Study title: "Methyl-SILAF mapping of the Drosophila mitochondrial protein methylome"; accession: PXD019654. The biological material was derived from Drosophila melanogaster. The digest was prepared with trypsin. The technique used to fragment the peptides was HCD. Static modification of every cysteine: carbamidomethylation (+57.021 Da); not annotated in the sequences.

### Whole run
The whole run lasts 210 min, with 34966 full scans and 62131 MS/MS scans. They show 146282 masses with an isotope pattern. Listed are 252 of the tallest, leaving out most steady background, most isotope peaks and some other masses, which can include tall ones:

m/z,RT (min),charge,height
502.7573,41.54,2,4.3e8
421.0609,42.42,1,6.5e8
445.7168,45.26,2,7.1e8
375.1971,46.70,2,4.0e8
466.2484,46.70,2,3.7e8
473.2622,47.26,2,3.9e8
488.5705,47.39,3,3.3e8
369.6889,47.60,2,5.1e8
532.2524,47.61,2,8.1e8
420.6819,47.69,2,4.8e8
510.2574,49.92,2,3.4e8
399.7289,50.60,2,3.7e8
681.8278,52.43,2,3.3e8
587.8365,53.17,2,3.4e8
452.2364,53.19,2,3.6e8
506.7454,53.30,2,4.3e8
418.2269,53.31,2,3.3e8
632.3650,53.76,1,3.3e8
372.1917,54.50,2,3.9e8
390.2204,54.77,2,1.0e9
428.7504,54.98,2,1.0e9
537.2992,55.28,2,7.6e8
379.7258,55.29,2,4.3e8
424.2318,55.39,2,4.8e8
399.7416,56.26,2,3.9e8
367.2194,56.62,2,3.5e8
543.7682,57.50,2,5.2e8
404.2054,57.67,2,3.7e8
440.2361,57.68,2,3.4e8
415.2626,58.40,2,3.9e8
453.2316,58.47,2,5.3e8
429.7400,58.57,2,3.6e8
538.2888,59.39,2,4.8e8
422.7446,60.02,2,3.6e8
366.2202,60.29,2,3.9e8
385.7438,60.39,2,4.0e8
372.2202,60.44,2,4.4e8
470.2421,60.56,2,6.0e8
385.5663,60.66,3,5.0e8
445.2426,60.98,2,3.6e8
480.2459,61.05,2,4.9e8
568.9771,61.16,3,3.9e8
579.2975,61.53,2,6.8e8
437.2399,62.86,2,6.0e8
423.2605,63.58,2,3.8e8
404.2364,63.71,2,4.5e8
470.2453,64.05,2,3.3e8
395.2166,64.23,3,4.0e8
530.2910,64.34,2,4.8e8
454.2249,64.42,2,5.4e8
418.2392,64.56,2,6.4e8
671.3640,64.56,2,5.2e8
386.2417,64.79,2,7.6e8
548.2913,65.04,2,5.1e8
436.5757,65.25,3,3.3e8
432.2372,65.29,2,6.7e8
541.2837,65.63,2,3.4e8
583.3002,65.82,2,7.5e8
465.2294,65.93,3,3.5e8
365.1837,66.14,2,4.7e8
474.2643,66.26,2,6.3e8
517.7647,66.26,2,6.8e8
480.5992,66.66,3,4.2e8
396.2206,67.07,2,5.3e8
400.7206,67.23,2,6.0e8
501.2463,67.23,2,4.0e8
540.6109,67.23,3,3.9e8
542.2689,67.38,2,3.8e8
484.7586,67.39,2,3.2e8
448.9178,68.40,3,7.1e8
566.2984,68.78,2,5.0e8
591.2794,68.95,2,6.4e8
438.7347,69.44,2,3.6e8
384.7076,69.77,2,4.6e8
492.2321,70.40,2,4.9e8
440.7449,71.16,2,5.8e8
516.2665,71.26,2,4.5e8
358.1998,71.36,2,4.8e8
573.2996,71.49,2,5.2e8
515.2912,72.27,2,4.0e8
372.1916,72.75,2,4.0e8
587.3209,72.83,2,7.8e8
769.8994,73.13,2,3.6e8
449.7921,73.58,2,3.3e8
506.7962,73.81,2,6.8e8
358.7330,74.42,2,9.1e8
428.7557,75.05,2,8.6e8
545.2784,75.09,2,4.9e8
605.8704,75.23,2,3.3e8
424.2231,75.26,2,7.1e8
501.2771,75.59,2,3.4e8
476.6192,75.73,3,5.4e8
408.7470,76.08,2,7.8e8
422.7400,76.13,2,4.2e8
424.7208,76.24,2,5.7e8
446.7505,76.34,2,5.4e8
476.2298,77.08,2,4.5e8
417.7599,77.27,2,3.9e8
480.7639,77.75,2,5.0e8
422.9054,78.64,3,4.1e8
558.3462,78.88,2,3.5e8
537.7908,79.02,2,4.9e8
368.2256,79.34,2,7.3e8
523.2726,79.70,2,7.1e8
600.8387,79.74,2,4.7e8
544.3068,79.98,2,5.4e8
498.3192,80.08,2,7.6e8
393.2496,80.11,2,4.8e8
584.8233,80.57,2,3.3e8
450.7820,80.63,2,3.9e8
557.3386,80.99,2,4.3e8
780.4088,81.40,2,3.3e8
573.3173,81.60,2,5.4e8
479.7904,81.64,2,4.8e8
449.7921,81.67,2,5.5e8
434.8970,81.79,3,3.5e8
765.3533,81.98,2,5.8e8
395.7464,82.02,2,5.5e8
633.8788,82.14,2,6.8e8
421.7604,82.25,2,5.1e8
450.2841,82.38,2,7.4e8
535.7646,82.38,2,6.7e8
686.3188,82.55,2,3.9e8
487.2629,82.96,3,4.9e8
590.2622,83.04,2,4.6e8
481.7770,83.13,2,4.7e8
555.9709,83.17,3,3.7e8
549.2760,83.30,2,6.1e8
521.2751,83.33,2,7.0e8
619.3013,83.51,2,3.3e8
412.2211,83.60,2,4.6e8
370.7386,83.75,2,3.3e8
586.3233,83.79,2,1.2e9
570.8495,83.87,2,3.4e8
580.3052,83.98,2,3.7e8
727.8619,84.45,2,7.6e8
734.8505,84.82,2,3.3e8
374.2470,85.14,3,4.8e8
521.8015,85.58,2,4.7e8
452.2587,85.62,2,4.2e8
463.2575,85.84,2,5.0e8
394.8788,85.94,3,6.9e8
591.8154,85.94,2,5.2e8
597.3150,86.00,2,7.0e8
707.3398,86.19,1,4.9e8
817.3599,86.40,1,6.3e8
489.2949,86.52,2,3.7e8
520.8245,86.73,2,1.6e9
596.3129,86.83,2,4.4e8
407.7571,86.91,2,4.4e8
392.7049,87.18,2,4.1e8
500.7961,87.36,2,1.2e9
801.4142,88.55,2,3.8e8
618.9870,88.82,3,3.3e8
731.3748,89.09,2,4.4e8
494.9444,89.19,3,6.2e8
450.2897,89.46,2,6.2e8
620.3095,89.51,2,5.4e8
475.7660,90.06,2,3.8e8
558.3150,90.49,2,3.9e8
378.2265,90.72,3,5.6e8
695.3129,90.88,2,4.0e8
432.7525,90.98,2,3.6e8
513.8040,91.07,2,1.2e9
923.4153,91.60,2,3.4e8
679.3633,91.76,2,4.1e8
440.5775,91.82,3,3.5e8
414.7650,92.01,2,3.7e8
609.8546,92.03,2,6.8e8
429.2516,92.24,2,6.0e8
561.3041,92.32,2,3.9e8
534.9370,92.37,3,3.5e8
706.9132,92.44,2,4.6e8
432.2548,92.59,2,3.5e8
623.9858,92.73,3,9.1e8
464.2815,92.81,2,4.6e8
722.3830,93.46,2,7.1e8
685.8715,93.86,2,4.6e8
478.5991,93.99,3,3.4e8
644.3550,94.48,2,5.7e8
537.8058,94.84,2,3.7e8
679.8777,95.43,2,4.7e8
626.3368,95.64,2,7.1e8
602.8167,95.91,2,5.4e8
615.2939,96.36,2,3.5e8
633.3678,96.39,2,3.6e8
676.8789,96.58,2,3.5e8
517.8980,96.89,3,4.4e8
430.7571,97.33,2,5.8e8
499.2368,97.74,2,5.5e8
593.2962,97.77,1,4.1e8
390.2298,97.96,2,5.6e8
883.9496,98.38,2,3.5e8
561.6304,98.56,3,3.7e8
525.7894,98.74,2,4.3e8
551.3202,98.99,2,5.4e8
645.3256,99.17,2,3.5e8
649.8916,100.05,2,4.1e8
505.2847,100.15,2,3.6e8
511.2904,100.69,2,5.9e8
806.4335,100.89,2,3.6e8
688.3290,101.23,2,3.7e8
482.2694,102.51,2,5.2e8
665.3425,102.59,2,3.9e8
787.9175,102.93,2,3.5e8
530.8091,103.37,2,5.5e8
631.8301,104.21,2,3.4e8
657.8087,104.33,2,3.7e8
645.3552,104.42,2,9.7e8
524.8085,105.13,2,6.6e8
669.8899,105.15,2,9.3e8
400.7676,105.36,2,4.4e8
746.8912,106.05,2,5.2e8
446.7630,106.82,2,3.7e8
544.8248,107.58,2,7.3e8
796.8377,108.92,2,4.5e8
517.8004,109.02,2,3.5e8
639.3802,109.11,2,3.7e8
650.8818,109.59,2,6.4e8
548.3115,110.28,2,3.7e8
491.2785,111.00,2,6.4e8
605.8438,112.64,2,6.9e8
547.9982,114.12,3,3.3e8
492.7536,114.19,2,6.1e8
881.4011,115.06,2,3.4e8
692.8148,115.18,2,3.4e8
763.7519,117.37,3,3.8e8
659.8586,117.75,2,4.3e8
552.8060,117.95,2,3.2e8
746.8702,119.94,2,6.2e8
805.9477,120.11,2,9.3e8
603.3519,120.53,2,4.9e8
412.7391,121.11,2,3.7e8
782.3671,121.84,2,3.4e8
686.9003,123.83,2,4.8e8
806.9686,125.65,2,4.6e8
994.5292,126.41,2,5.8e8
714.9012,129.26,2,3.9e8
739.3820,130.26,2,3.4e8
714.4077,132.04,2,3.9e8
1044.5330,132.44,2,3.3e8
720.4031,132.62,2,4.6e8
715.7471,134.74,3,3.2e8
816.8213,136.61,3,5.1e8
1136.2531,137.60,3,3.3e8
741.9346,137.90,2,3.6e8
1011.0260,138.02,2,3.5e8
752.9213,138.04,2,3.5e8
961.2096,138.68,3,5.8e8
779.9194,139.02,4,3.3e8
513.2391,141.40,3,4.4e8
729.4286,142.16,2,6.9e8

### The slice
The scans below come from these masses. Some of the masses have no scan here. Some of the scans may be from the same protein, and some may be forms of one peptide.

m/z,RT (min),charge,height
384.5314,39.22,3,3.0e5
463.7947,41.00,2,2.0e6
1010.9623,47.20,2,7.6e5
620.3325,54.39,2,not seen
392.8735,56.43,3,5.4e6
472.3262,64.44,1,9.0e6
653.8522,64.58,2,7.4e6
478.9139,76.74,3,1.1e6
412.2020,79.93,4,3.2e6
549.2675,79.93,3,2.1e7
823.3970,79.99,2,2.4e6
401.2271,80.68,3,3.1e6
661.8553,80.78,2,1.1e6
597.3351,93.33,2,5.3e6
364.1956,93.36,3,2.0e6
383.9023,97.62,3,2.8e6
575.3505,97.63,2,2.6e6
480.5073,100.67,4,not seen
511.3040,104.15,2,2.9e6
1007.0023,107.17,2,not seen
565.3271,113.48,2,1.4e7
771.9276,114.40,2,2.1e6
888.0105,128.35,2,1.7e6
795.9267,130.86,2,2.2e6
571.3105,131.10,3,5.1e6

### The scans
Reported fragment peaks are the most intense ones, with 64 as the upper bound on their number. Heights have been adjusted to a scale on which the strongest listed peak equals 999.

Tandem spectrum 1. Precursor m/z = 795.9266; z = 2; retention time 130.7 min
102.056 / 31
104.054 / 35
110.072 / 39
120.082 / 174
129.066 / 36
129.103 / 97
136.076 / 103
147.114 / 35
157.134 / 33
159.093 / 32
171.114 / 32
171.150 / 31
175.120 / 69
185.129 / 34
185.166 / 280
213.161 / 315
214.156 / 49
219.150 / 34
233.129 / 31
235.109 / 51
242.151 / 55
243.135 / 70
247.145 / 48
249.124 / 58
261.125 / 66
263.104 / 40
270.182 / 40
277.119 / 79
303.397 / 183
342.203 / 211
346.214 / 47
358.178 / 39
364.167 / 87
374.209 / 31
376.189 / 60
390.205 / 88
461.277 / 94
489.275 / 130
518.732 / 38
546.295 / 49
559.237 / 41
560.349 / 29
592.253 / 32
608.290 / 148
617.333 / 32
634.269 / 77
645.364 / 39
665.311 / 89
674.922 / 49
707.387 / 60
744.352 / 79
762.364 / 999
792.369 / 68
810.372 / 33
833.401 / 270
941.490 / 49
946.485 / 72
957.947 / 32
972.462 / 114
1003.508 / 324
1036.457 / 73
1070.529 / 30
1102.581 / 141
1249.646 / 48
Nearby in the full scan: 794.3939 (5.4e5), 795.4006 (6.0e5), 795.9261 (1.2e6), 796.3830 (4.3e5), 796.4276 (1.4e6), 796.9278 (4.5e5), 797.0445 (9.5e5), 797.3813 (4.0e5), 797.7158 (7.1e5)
Likeliest peptide: VLEFVGLAPGPFCGK
Probability correct: 0.99
Source protein: Alpha-methylacyl-CoA racemase, isoform A (Amacr, Q9VIK0)
Peaks accounted for: 102.06 imm(E), 120.08 imm(F), 129.10 y1-H2O, 147.11 y1, 157.13 LA-CO internal, 171.11 GL internal, 185.13 LA internal, 185.17 a2, 213.16 b2, 219.15 FV-CO internal, 242.15 GLA internal, 243.14 LE internal, 247.15 FV internal, 249.12 EF-CO internal, 270.18 VGL internal, 277.12 EF internal, 342.20 b3, 358.18 EFV-H2O internal, 364.17 y3, 376.19 EFV internal, 390.21 LEF internal, 461.28 a4, 489.28 b4, 559.24 PGPFC internal, 608.29 y5, 645.36 b6, 665.31 y6, 762.36 y7, 833.40 y8, 946.49 y9, 1003.51 y10, 1102.58 y11, 1249.65 y12

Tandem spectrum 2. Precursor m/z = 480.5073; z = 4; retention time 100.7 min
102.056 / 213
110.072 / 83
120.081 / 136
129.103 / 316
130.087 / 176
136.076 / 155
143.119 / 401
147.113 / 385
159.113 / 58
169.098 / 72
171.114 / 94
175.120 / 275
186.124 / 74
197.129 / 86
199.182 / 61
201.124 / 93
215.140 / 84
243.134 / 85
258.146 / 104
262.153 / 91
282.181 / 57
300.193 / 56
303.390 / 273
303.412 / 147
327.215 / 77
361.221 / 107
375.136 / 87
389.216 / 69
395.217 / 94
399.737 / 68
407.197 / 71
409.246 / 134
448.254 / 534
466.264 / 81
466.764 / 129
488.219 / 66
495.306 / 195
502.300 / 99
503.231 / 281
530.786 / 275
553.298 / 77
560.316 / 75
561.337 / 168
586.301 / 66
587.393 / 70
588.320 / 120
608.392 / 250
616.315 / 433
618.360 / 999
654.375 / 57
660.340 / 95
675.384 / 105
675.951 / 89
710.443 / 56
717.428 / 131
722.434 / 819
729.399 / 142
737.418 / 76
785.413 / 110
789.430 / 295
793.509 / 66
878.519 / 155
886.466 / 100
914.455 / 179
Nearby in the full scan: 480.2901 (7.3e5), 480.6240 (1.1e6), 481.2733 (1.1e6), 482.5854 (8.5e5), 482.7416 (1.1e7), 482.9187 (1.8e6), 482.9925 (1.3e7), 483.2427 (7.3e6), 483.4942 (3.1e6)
Likeliest peptide: KCDVLIEPFRPGVMEK picked at isotope +1
Probability correct: 0.90
Source protein: Alpha-methylacyl-CoA racemase, isoform A (Amacr, Q9VIK0)
Peaks accounted for: 102.06 imm(E), 120.08 imm(F), 129.10 y1-H2O, 130.09 y1-NH3, 147.11 y1, 258.15 y2-H2O, 375.14 CDV internal, 407.20 y3, 488.22 CDVL internal, 503.23 b4, 530.79 y9 2+, 586.30 y10-H2O 2+, 588.32 a5, 616.32 b5, 654.38 PFRPGV internal, 660.34 y6, 729.40 b6

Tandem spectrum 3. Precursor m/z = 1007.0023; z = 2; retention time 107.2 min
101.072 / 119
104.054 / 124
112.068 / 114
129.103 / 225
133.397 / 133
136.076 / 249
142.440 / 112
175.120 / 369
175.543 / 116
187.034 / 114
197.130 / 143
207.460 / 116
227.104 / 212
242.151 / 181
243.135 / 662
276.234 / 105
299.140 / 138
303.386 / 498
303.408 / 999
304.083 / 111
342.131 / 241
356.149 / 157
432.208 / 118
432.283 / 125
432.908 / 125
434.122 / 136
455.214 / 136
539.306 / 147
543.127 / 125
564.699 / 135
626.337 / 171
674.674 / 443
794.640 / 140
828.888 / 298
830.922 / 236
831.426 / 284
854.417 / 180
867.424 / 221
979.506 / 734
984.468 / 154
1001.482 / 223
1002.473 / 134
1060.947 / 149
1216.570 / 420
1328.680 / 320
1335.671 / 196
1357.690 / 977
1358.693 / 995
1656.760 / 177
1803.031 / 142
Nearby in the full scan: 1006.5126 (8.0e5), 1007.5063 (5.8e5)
Likeliest peptide: LELPEDVSQFGEEHQVR picked at isotope +1
Probability correct: 0.90
Source protein: Alpha-methylacyl-CoA racemase, isoform A (Amacr, Q9VIK0)
Peaks accounted for: 101.07 imm(Q), 175.12 y1, 243.14 b2, 342.13 PED internal, 455.21 LPED internal, 539.31 y4, 828.89 y14 2+, 854.42 y7, 984.47 y8-NH3, 1001.48 y8, 1216.57 y10, 1656.76 y14

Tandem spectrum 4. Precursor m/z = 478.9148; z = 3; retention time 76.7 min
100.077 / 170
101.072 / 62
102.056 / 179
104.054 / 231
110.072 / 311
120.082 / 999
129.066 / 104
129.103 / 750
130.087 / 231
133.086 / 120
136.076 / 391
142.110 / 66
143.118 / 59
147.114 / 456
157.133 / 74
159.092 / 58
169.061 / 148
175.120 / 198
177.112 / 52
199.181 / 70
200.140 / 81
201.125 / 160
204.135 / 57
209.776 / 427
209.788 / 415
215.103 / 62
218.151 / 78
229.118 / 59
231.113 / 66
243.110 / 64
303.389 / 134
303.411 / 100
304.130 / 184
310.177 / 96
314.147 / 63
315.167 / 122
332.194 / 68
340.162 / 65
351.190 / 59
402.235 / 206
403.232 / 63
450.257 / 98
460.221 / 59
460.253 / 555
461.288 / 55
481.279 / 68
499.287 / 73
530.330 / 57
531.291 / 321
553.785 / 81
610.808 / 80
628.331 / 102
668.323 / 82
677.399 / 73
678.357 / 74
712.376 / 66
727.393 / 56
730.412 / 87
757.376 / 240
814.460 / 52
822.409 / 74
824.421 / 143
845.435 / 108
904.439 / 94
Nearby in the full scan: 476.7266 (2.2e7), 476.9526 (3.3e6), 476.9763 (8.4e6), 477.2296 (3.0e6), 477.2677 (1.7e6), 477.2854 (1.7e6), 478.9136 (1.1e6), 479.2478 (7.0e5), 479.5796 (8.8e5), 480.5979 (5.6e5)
Likeliest peptide: N(deam)GVKVEEFAGANAK
Probability correct: 0.95
Source protein: Thioredoxin-2 (Trx2, Q9V429)
Peaks accounted for: 102.06 imm(E), 120.08 imm(F), 129.10 y1-H2O, 130.09 y1-NH3, 147.11 y1, 200.14 y2-H2O, 201.13 y2-NH3, 218.15 y2, 243.11 GAN internal, 314.15 AGAN internal, 315.17 y3-NH3, 332.19 y3, 403.23 y4, 460.25 y5, 481.28 b5-H2O, 499.29 b5, 531.29 y6, 628.33 b6, 678.36 y7, 757.38 b7, 904.44 b8

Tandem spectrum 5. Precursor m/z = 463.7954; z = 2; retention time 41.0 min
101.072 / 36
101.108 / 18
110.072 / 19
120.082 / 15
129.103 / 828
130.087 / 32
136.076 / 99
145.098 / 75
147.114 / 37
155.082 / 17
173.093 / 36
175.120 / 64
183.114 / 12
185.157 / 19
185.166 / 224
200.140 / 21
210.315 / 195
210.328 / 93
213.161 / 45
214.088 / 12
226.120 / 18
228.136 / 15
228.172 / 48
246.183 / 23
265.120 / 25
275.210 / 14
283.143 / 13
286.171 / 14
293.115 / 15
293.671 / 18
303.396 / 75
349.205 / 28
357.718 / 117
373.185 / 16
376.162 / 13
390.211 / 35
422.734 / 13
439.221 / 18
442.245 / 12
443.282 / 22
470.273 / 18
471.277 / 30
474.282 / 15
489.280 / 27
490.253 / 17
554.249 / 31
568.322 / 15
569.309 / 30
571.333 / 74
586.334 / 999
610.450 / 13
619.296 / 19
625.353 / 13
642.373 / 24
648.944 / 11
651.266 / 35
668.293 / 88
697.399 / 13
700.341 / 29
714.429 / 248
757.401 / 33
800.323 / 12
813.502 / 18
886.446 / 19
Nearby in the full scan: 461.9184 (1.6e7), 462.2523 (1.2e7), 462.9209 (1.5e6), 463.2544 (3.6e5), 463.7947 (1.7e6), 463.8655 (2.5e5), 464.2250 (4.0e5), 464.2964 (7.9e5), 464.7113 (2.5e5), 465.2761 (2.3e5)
Likeliest peptide: LVKPVSQR
Probability correct: 0.99
Source protein: EG:63B12.11 protein (EG:63B12.11, O97419)
Peaks accounted for: 101.07 imm(Q), 101.11 imm(K), 175.12 y1, 185.17 a2, 213.16 b2, 228.17 VK internal, 293.67 y5 2+, 349.21 y6-NH3 2+, 357.72 y6 2+, 373.19 y3-NH3, 390.21 y3, 489.28 y4, 568.32 y5-H2O, 569.31 y5-NH3, 586.33 y5, 697.40 y6-NH3, 714.43 y6, 813.50 y7

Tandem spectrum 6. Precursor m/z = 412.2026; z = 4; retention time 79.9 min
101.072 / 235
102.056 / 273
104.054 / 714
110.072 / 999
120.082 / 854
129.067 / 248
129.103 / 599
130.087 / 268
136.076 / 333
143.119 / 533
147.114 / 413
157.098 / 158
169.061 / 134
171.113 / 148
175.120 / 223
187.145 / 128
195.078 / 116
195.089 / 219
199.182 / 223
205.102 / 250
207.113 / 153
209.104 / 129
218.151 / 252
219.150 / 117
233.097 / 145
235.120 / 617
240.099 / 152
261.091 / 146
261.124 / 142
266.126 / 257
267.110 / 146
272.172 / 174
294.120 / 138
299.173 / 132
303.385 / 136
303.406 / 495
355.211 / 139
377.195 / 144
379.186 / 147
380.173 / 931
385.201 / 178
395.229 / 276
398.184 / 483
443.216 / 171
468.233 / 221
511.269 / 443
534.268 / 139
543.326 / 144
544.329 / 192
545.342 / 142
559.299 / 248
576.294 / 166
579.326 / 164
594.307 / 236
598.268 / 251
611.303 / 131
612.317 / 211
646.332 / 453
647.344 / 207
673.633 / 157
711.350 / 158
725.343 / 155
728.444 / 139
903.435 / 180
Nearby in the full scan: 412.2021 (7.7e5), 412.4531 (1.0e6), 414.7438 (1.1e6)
Likeliest peptide: HPYLTMEQSFGHAK
Probability correct: 0.99
Source protein: EG:63B12.11 protein (EG:63B12.11, O97419)
Peaks accounted for: 101.07 imm(Q), 102.06 imm(E), 104.05 imm(M), 110.07 imm(H), 120.08 imm(F), 129.10 y1-H2O, 130.09 y1-NH3, 136.08 imm(Y), 147.11 y1, 195.09 GH internal, 205.10 TM-CO internal, 209.10 HA internal, 218.15 y2, 233.10 TM internal, 235.12 b2, 261.09 ME internal, 261.12 PY internal, 266.13 GHA internal, 355.21 y3, 379.19 y7-NH3 2+, 380.17 b3-H2O, 398.18 b3, 443.22 y8-H2O 2+, 511.27 b4, 559.30 y5, 594.31 b5-H2O, 612.32 b5, 646.33 y6, 725.34 b6-H2O, 903.44 y8

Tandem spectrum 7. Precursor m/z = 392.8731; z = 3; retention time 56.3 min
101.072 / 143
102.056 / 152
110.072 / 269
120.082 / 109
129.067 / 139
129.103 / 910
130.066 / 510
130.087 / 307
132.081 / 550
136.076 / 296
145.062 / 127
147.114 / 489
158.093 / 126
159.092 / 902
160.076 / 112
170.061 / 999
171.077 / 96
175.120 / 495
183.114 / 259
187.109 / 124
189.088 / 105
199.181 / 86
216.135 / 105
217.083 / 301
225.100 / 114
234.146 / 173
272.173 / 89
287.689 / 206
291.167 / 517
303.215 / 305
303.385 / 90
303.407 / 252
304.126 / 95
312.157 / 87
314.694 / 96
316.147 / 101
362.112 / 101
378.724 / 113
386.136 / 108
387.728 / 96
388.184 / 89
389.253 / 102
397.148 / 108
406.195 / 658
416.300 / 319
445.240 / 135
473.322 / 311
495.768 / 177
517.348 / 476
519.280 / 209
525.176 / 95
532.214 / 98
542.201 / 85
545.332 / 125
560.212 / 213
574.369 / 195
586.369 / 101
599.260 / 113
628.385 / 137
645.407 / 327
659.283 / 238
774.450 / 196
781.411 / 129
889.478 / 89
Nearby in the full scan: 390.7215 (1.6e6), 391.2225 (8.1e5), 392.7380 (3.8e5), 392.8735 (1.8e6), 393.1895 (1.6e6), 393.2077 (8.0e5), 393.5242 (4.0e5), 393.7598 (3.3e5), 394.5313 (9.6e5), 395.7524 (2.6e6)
Likeliest peptide: WTDEQTLRK
Probability correct: 0.99
Source protein: EG:63B12.11 protein (EG:63B12.11, O97419)
Peaks accounted for: 101.07 imm(Q), 102.06 imm(E), 129.10 y1-H2O, 130.09 y1-NH3, 147.11 y1, 159.09 imm(W), 303.22 y2, 314.69 y5-NH3 2+, 378.72 y6-H2O 2+, 387.73 y6 2+, 416.30 y3, 445.24 y7 2+, 495.77 y8 2+, 517.35 y4, 628.39 y5-NH3, 645.41 y5, 774.45 y6, 889.48 y7

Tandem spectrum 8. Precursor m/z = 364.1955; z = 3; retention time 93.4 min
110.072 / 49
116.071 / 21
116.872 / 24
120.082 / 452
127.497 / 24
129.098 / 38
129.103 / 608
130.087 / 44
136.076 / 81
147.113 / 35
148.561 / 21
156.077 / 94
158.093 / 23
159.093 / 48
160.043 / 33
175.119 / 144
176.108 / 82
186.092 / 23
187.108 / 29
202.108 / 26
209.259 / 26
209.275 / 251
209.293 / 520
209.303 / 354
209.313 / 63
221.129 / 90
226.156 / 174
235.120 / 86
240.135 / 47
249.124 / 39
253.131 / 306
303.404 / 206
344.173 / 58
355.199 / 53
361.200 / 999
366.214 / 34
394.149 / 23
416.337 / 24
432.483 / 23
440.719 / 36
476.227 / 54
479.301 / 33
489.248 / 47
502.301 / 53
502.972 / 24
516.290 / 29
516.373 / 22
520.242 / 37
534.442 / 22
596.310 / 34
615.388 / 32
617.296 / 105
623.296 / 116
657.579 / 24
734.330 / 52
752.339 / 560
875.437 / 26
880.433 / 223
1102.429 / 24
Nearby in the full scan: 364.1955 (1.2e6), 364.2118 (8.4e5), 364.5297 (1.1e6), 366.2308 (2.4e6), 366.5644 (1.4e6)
Likeliest peptide: not identified

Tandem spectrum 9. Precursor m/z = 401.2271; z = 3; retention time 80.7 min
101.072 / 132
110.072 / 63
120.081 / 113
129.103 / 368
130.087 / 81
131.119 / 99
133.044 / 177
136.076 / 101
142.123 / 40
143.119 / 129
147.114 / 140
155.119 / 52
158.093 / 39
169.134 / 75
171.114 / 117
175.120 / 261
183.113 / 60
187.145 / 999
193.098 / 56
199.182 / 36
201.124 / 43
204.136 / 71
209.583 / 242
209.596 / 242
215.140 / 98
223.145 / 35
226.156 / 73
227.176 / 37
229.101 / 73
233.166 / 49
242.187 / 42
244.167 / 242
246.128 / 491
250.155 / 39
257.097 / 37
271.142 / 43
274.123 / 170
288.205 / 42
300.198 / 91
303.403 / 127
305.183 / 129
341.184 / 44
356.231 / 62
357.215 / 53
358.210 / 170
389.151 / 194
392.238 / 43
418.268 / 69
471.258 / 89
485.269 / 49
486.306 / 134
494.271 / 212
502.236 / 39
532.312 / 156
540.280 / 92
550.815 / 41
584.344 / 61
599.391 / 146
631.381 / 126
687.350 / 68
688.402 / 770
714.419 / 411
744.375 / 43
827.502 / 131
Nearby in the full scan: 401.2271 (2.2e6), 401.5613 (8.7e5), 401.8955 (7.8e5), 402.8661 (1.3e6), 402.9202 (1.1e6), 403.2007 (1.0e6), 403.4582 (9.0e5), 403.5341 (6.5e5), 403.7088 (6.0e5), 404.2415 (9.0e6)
Likeliest peptide: TLCLDLKNPK
Probability correct: 0.99
Source protein: Alpha-methylacyl-CoA racemase, isoform A (Amacr, Q9VIK0)
Peaks accounted for: 129.10 y1-H2O, 130.09 y1-NH3, 133.04 imm(C(cam)), 147.11 y1, 187.15 a2, 215.14 b2, 226.16 y2-H2O, 244.17 y2, 300.20 y5 2+, 341.18 y3-NH3, 356.23 LKN internal, 357.22 DLK internal, 358.21 y3, 389.15 CLD internal, 471.26 DLKN internal, 485.27 y8-H2O 2+, 486.31 y4, 494.27 y8 2+, 502.24 LCLD internal, 550.82 y9 2+, 599.39 y5, 714.42 y6, 827.50 y7

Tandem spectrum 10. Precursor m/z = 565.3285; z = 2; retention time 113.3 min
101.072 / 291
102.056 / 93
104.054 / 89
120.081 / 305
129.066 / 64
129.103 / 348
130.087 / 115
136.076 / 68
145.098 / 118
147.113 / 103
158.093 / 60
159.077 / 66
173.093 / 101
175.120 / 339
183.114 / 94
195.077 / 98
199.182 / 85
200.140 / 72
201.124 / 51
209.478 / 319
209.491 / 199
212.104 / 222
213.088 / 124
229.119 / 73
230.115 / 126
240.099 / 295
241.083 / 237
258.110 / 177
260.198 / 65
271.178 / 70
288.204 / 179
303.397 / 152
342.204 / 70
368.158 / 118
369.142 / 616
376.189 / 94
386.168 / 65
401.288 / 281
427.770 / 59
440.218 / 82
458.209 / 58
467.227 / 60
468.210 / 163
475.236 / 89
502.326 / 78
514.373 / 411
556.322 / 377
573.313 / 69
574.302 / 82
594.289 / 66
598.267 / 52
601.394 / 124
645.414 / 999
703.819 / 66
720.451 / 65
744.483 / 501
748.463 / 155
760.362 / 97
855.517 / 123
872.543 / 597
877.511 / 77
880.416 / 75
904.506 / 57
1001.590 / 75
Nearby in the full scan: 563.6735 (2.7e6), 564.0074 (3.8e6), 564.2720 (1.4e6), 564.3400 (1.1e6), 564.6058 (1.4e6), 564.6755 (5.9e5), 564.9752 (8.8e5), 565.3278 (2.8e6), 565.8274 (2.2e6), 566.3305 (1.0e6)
Likeliest peptide: QEQVMLLLR
Probability correct: 0.99
Source protein: EG:63B12.11 protein (EG:63B12.11, O97419)
Peaks accounted for: 101.07 a1, 102.06 imm(E), 104.05 imm(M), 158.09 y1-NH3, 175.12 y1, 230.12 a2, 240.10 b2-H2O, 241.08 b2-NH3, 258.11 b2, 271.18 y2-NH3, 288.20 y2, 368.16 b3-H2O, 369.14 b3-NH3, 386.17 b3, 401.29 y3, 467.23 b4-H2O, 468.21 b4-NH3, 514.37 y4, 556.32 precursor-H2O 2+, 598.27 b5-H2O, 645.41 y5, 744.48 y6, 855.52 y7-NH3, 872.54 y7, 1001.59 y8

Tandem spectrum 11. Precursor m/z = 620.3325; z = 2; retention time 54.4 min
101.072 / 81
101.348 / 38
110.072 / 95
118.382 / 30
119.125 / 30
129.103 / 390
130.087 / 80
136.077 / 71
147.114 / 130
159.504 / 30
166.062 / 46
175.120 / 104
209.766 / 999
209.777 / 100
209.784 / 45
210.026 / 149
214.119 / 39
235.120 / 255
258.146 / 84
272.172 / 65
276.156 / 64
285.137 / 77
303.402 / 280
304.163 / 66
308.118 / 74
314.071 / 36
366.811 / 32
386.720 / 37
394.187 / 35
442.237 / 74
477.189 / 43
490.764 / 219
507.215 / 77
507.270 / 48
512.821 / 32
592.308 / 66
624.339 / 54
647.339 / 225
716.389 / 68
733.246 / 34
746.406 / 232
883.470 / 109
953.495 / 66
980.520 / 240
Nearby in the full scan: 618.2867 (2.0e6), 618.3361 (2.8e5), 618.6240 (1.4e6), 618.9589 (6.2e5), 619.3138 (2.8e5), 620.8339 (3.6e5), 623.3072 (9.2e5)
Likeliest peptide: MKPHVTIEER
Probability correct: 0.99
Source protein: EG:63B12.11 protein (EG:63B12.11, O97419)
Peaks accounted for: 110.07 imm(H), 175.12 y1, 304.16 y2, 442.24 y7 2+, 490.76 y8 2+, 647.34 y5, 746.41 y6, 883.47 y7, 980.52 y8

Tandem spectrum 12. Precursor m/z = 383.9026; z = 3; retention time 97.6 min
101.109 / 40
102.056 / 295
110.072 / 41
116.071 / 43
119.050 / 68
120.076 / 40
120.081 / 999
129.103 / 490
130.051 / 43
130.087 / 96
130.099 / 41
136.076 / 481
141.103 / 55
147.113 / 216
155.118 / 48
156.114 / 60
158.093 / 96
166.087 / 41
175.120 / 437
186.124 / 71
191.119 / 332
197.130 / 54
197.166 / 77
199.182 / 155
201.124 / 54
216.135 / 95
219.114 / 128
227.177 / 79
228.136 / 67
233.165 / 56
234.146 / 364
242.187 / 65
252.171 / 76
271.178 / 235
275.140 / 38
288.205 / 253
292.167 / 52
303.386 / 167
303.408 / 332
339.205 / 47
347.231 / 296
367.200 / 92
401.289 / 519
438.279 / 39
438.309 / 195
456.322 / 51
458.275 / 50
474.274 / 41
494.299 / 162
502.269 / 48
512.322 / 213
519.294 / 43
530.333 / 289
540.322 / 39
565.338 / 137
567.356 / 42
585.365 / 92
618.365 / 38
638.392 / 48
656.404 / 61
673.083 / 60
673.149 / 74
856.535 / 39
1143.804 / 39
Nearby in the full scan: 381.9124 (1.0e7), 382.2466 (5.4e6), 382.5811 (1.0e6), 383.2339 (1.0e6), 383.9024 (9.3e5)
Likeliest peptide: KLLTEAFLSK
Probability correct: 0.99
Source protein: Alpha-methylacyl-CoA racemase, isoform A (Amacr, Q9VIK0)
Peaks accounted for: 101.11 a1, 102.06 imm(E), 120.08 imm(F), 129.10 y1-H2O, 130.09 y1-NH3, 147.11 y1, 216.14 y2-H2O, 234.15 y2, 242.19 b2, 347.23 y3, 438.31 b4-H2O, 456.32 b4, 494.30 y4, 565.34 y5, 567.36 b5-H2O, 585.37 b5, 638.39 b6-H2O, 656.40 b6

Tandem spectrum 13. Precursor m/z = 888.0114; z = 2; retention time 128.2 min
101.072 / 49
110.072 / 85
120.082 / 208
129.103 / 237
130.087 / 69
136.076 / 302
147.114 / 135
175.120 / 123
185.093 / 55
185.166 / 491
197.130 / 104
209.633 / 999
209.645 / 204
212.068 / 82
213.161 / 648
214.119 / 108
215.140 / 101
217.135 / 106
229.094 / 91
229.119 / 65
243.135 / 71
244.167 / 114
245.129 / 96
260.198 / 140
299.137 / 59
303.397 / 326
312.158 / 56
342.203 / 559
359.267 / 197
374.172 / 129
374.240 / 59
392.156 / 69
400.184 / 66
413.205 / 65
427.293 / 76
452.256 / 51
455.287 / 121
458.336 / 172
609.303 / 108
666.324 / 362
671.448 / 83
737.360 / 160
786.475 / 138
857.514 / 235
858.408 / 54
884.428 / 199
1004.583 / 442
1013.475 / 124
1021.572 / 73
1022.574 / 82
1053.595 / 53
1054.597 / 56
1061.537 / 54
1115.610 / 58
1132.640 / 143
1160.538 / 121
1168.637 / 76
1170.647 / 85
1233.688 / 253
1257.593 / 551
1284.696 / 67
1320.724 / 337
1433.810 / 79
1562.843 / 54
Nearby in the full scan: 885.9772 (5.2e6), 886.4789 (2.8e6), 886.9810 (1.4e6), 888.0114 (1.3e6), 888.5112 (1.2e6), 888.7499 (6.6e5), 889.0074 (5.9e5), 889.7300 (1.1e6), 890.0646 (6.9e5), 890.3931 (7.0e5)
Likeliest peptide: LVELSTQFADNVVVLK
Probability correct: 0.90
Source protein: Thioredoxin-2 (Trx2, Q9V429)
Peaks accounted for: 101.07 imm(Q), 120.08 imm(F), 129.10 y1-H2O, 130.09 y1-NH3, 147.11 y1, 185.17 a2, 213.16 b2, 214.12 NV internal, 215.14 EL-CO internal, 229.12 VE internal, 243.14 EL internal, 260.20 y2, 342.20 b3, 359.27 y3, 400.18 ADNV internal, 427.29 a4, 455.29 b4, 458.34 y4, 671.45 y6, 786.48 y7, 857.51 y8, 1004.58 y9, 1115.61 y10-NH3, 1132.64 y10, 1233.69 y11, 1320.72 y12, 1433.81 y13, 1562.84 y14

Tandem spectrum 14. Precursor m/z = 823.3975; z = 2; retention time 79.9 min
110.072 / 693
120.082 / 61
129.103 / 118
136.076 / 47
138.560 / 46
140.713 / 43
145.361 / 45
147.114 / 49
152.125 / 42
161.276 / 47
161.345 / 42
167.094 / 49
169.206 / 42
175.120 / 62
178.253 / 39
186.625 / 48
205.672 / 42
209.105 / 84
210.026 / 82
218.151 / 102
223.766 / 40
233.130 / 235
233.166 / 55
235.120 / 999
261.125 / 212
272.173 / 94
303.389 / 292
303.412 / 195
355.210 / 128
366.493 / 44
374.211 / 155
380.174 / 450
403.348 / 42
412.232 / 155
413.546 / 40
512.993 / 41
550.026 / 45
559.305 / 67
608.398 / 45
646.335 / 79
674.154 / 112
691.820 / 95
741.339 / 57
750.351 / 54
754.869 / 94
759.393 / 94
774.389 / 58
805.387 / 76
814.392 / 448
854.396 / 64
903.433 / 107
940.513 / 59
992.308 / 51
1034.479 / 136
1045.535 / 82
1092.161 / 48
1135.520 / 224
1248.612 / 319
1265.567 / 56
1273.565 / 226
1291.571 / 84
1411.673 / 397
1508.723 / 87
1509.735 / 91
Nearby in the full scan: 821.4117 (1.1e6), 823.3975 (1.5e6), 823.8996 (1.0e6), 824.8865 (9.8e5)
Same neutral mass as scan 6, at another charge and at about the same time. The peaks in common include that scan's b2, y1, y2, y3, y5, y6 and y8.
Likeliest peptide: HPYLTMEQSFGHAK
Probability correct: 0.99
Source protein: EG:63B12.11 protein (EG:63B12.11, O97419)
Peaks accounted for: 110.07 imm(H), 120.08 imm(F), 129.10 y1-H2O, 136.08 imm(Y), 147.11 y1, 209.11 HA internal, 218.15 y2, 233.13 PY-CO internal, 235.12 b2, 261.13 PY internal, 355.21 y3, 374.21 PYL internal, 380.17 b3-H2O, 412.23 y4, 559.31 y5, 646.34 y6, 741.34 b13-H2O 2+, 750.35 b13 2+, 754.87 y13 2+, 774.39 y7, 814.39 precursor-H2O 2+, 854.40 b7-H2O, 903.43 y8, 1034.48 y9, 1135.52 y10, 1248.61 y11, 1273.57 b11-H2O, 1291.57 b11, 1411.67 y12, 1508.72 y13, 1509.74 y13 isotope

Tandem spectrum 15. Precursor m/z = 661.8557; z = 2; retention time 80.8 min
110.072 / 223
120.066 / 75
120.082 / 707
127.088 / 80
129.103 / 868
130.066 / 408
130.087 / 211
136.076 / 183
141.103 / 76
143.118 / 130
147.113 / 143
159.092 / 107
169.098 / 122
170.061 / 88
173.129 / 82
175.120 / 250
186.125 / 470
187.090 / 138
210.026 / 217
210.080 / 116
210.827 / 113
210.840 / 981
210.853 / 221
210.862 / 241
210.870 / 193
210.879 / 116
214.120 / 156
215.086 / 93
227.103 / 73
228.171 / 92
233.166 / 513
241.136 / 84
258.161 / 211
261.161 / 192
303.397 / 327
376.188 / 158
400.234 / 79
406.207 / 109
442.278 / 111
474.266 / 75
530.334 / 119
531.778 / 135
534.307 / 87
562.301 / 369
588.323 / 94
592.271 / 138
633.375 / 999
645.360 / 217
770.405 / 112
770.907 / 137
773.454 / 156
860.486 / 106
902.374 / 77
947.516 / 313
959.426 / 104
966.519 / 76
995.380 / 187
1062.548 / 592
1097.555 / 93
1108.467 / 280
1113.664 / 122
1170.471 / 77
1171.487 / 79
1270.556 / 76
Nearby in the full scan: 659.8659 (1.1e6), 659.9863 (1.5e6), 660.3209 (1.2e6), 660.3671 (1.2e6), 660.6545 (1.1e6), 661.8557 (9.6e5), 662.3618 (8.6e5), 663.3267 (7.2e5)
Likeliest peptide: FLDSSKDEIIR
Probability correct: 0.99
Source protein: Proteasome subunit alpha type-1 (Prosalpha6, P12881)
Peaks accounted for: 120.08 imm(F), 175.12 y1, 233.17 a2, 261.16 b2, 376.19 b3, 474.27 y8 2+, 530.33 y4, 531.78 y9 2+, 588.32 y10 2+, 645.36 y5, 773.45 y6, 860.49 y7, 947.52 y8, 1062.55 y9

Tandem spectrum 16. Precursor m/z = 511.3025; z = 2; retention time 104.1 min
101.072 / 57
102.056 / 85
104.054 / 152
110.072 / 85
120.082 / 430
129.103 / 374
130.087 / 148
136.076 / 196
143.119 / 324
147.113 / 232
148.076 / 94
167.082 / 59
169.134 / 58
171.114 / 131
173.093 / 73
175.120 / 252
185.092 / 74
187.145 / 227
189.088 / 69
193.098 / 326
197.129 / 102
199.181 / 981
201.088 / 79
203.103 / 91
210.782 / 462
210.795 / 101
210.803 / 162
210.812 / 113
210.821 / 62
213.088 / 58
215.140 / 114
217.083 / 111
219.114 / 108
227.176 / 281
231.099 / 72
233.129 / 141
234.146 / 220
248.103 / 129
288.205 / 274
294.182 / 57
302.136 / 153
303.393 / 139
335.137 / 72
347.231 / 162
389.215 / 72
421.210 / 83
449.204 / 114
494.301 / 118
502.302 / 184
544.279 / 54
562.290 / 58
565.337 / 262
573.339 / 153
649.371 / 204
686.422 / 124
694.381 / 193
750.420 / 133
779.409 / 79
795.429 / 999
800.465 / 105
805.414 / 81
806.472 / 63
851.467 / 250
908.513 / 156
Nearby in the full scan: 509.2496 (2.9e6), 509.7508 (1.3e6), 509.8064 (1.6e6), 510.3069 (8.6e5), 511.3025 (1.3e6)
Against scan 12, this peptide measures about 128.10 Da lighter. The peaks in common include that scan's y1, y2, y3, y4 and y5.
Likeliest peptide: LLTEAFLSK
Probability correct: 0.99
Source protein: Alpha-methylacyl-CoA racemase, isoform A (Amacr, Q9VIK0)
Peaks accounted for: 102.06 imm(E), 120.08 imm(F), 129.10 y1-H2O, 130.09 y1-NH3, 147.11 y1, 199.18 a2, 227.18 b2, 234.15 y2, 302.14 TEA internal, 347.23 y3, 389.22 y7-H2O 2+, 449.20 TEAF internal, 494.30 y4, 502.30 precursor-H2O 2+, 565.34 y5, 694.38 y6, 795.43 y7, 908.51 y8

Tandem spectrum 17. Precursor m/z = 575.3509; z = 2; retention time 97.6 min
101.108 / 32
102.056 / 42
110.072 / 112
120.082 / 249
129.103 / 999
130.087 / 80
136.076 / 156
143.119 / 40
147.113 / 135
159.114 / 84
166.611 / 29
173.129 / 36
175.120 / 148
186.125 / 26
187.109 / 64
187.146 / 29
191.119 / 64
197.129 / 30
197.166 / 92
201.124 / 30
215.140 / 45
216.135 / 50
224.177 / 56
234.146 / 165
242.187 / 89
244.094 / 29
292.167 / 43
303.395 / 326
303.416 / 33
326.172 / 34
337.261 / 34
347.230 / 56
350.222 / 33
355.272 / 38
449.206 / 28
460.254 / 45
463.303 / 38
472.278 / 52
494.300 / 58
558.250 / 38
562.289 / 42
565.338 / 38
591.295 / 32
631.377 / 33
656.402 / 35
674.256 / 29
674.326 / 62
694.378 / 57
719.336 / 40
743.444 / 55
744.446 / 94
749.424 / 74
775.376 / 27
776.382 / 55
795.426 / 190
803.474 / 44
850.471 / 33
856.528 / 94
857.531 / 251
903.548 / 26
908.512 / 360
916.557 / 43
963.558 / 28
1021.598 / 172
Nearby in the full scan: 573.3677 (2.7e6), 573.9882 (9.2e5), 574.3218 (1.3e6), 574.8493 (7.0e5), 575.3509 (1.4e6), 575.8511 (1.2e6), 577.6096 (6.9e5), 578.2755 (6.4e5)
Same neutral mass as scan 12, in a different charge state and at about the same time. Recurring here: scan 12's b2, b6, y1, y2, y3, y4 and y5.
Likeliest peptide: KLLTEAFLSK
Probability correct: 0.99
Source protein: Alpha-methylacyl-CoA racemase, isoform A (Amacr, Q9VIK0)
Peaks accounted for: 101.11 a1, 102.06 imm(E), 120.08 imm(F), 129.10 y1-H2O, 130.09 y1-NH3, 147.11 y1, 216.14 y2-H2O, 224.18 b2-H2O, 234.15 y2, 242.19 b2, 337.26 b3-H2O, 347.23 y3, 355.27 b3, 449.21 TEAF internal, 494.30 y4, 565.34 y5, 656.40 b6, 694.38 y6, 795.43 y7, 803.47 b7, 908.51 y8, 916.56 b8, 1021.60 y9

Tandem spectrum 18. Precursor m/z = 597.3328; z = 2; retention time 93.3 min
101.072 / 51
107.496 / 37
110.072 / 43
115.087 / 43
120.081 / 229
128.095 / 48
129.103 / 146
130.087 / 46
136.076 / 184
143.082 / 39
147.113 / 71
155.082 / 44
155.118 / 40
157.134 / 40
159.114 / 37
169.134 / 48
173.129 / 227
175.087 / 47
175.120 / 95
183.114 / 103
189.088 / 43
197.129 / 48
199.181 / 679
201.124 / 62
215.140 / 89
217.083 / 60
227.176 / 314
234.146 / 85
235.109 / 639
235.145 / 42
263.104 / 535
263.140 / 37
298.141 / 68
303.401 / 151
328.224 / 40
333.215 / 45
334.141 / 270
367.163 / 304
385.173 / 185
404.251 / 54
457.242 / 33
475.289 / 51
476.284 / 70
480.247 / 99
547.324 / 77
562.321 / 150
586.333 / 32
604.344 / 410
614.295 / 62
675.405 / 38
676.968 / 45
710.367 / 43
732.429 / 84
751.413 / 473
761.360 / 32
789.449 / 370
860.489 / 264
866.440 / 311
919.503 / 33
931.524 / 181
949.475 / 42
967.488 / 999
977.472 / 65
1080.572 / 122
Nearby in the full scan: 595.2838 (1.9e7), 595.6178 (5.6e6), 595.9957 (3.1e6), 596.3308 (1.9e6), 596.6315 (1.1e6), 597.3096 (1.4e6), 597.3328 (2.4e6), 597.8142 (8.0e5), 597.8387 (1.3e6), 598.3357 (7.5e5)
Likeliest peptide: ILTDFGATVTR
Probability correct: 0.99
Source protein: Alpha-methylacyl-CoA racemase, isoform A (Amacr, Q9VIK0)
Peaks accounted for: 120.08 imm(F), 173.13 TV-CO internal, 175.12 y1, 183.11 TV-H2O internal, 189.09 TD-CO internal, 197.13 LT-H2O internal, 199.18 a2, 201.12 TV internal, 215.14 LT internal, 217.08 TD internal, 227.18 b2, 328.22 b3, 476.28 y4, 547.32 y5, 586.33 y6-H2O, 604.34 y6, 751.41 y7, 866.44 y8, 949.48 y9-H2O, 967.49 y9, 1080.57 y10
Apparently also in the isolation window: DFAAGGISAAVSK/2 at m/z 597.31, with 147.11 y1, 234.15 y2, 263.10 b2, 333.22 y3, 334.14 b3, 404.25 y4, 475.29 y5, 562.32 y6, 675.41 y7, 732.43 y8, 789.45 y9, 860.49 y10, 931.52 y11

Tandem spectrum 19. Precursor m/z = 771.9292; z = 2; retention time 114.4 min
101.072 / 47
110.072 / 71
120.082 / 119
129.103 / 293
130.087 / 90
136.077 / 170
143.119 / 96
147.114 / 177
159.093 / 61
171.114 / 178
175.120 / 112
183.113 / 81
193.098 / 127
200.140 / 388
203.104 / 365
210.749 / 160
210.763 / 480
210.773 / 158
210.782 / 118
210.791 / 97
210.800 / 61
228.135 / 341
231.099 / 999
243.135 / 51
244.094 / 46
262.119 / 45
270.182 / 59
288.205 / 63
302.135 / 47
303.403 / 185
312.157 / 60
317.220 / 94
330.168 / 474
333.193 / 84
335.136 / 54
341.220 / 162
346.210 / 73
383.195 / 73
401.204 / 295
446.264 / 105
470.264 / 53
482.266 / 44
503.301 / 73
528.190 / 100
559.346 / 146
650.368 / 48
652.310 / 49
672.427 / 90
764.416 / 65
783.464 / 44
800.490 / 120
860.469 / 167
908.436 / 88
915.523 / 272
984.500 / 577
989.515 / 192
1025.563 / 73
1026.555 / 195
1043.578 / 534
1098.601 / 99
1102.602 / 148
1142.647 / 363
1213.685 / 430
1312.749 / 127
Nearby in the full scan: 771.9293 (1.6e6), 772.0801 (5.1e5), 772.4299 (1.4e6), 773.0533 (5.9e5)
Likeliest peptide: TEVALQQEKAVQAK
Probability correct: 0.90
Source protein: Spindle assembly abnormal protein 6 homolog (Sas-6, Q9VAC8)
Peaks accounted for: 101.07 imm(Q), 129.10 y1-H2O, 130.09 y1-NH3, 147.11 y1, 200.14 y2-H2O, 203.10 a2, 231.10 b2, 312.16 b3-H2O, 330.17 b3, 346.21 y3, 383.20 b4-H2O, 401.20 b4, 1142.65 y10, 1213.69 y11

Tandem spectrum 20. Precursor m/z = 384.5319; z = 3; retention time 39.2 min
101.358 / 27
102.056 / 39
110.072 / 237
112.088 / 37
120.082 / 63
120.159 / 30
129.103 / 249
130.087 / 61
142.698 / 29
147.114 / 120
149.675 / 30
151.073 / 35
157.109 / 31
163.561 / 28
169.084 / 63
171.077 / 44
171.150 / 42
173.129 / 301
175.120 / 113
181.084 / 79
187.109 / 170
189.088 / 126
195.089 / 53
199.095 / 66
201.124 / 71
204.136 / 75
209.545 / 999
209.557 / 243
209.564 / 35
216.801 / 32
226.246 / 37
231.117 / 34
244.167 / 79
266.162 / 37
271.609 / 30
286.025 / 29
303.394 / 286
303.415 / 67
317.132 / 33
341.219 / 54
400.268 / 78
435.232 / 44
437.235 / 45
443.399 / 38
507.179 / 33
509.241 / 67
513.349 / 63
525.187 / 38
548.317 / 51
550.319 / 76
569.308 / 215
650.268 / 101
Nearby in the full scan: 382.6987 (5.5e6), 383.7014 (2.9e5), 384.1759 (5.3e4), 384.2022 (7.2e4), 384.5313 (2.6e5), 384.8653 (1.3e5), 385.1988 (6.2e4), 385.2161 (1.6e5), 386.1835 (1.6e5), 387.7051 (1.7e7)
Likeliest peptide: no confident match

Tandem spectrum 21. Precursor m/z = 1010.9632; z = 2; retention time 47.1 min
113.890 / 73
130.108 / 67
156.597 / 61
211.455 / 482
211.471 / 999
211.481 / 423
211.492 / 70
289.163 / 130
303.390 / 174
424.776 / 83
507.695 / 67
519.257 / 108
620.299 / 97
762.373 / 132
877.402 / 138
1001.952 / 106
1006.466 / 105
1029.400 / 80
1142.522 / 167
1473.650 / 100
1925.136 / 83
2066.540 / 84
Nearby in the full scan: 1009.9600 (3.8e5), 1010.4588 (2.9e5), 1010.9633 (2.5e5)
Likeliest peptide: none found
Several fragments fit a peptide of similar m/z: ATSSSLDSQHQDAATTEGGR/2 at m/z 1009.96, with 289.16 y3, 620.30 y6, 762.37 y8, 877.40 y9, 1142.52 y11

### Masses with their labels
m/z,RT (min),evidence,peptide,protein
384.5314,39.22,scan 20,no label,-
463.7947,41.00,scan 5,LVKPVSQR,EG:63B12.11
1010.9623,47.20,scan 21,no label,-
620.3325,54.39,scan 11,MKPHVTIEER,EG:63B12.11
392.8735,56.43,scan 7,WTDEQTLRK,EG:63B12.11
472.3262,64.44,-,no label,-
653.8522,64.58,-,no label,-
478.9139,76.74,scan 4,N(deam)GVKVEEFAGANAK,Trx2
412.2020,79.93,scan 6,HPYLTMEQSFGHAK,EG:63B12.11
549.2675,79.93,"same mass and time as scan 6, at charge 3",HPYLTMEQSFGHAK,EG:63B12.11
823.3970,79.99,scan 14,HPYLTMEQSFGHAK,EG:63B12.11
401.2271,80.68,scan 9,TLCLDLKNPK,Amacr
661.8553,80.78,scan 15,FLDSSKDEIIR,Prosalpha6
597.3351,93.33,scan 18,ILTDFGATVTR,Amacr
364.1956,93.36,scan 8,no label,-
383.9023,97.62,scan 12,KLLTEAFLSK,Amacr
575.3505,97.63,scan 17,KLLTEAFLSK,Amacr
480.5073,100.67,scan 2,KCDVLIEPFRPGVMEK picked at isotope +1,Amacr
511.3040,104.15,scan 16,LLTEAFLSK,Amacr
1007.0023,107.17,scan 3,LELPEDVSQFGEEHQVR picked at isotope +1,Amacr
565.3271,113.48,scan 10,QEQVMLLLR,EG:63B12.11
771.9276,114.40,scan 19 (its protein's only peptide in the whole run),TEVALQQEKAVQAK,Sas-6 (rests on one peptide)
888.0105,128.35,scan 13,LVELSTQFADNVVVLK,Trx2
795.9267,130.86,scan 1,VLEFVGLAPGPFCGK,Amacr
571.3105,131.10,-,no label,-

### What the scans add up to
- Scans 1, 2, 3, 9, 12, 16, 17 and 18: 7 peptides of Alpha-methylacyl-CoA racemase, isoform A (Amacr, Q9VIK0). These scans cover residues 8-33, 51-60, 71-86, 247-263 and 266-275 of its 373 residues.
- Scans 4 and 13: 2 peptides of Thioredoxin-2 (Trx2, Q9V429). These scans cover residues 42-57 and 83-96 of its 106 residues.
- Scans 5, 6, 7, 10, 11 and 14: 5 peptides of EG:63B12.11 protein (EG:63B12.11, O97419). These scans cover residues 24-31, 43-65 and 77-95 of its 106 residues.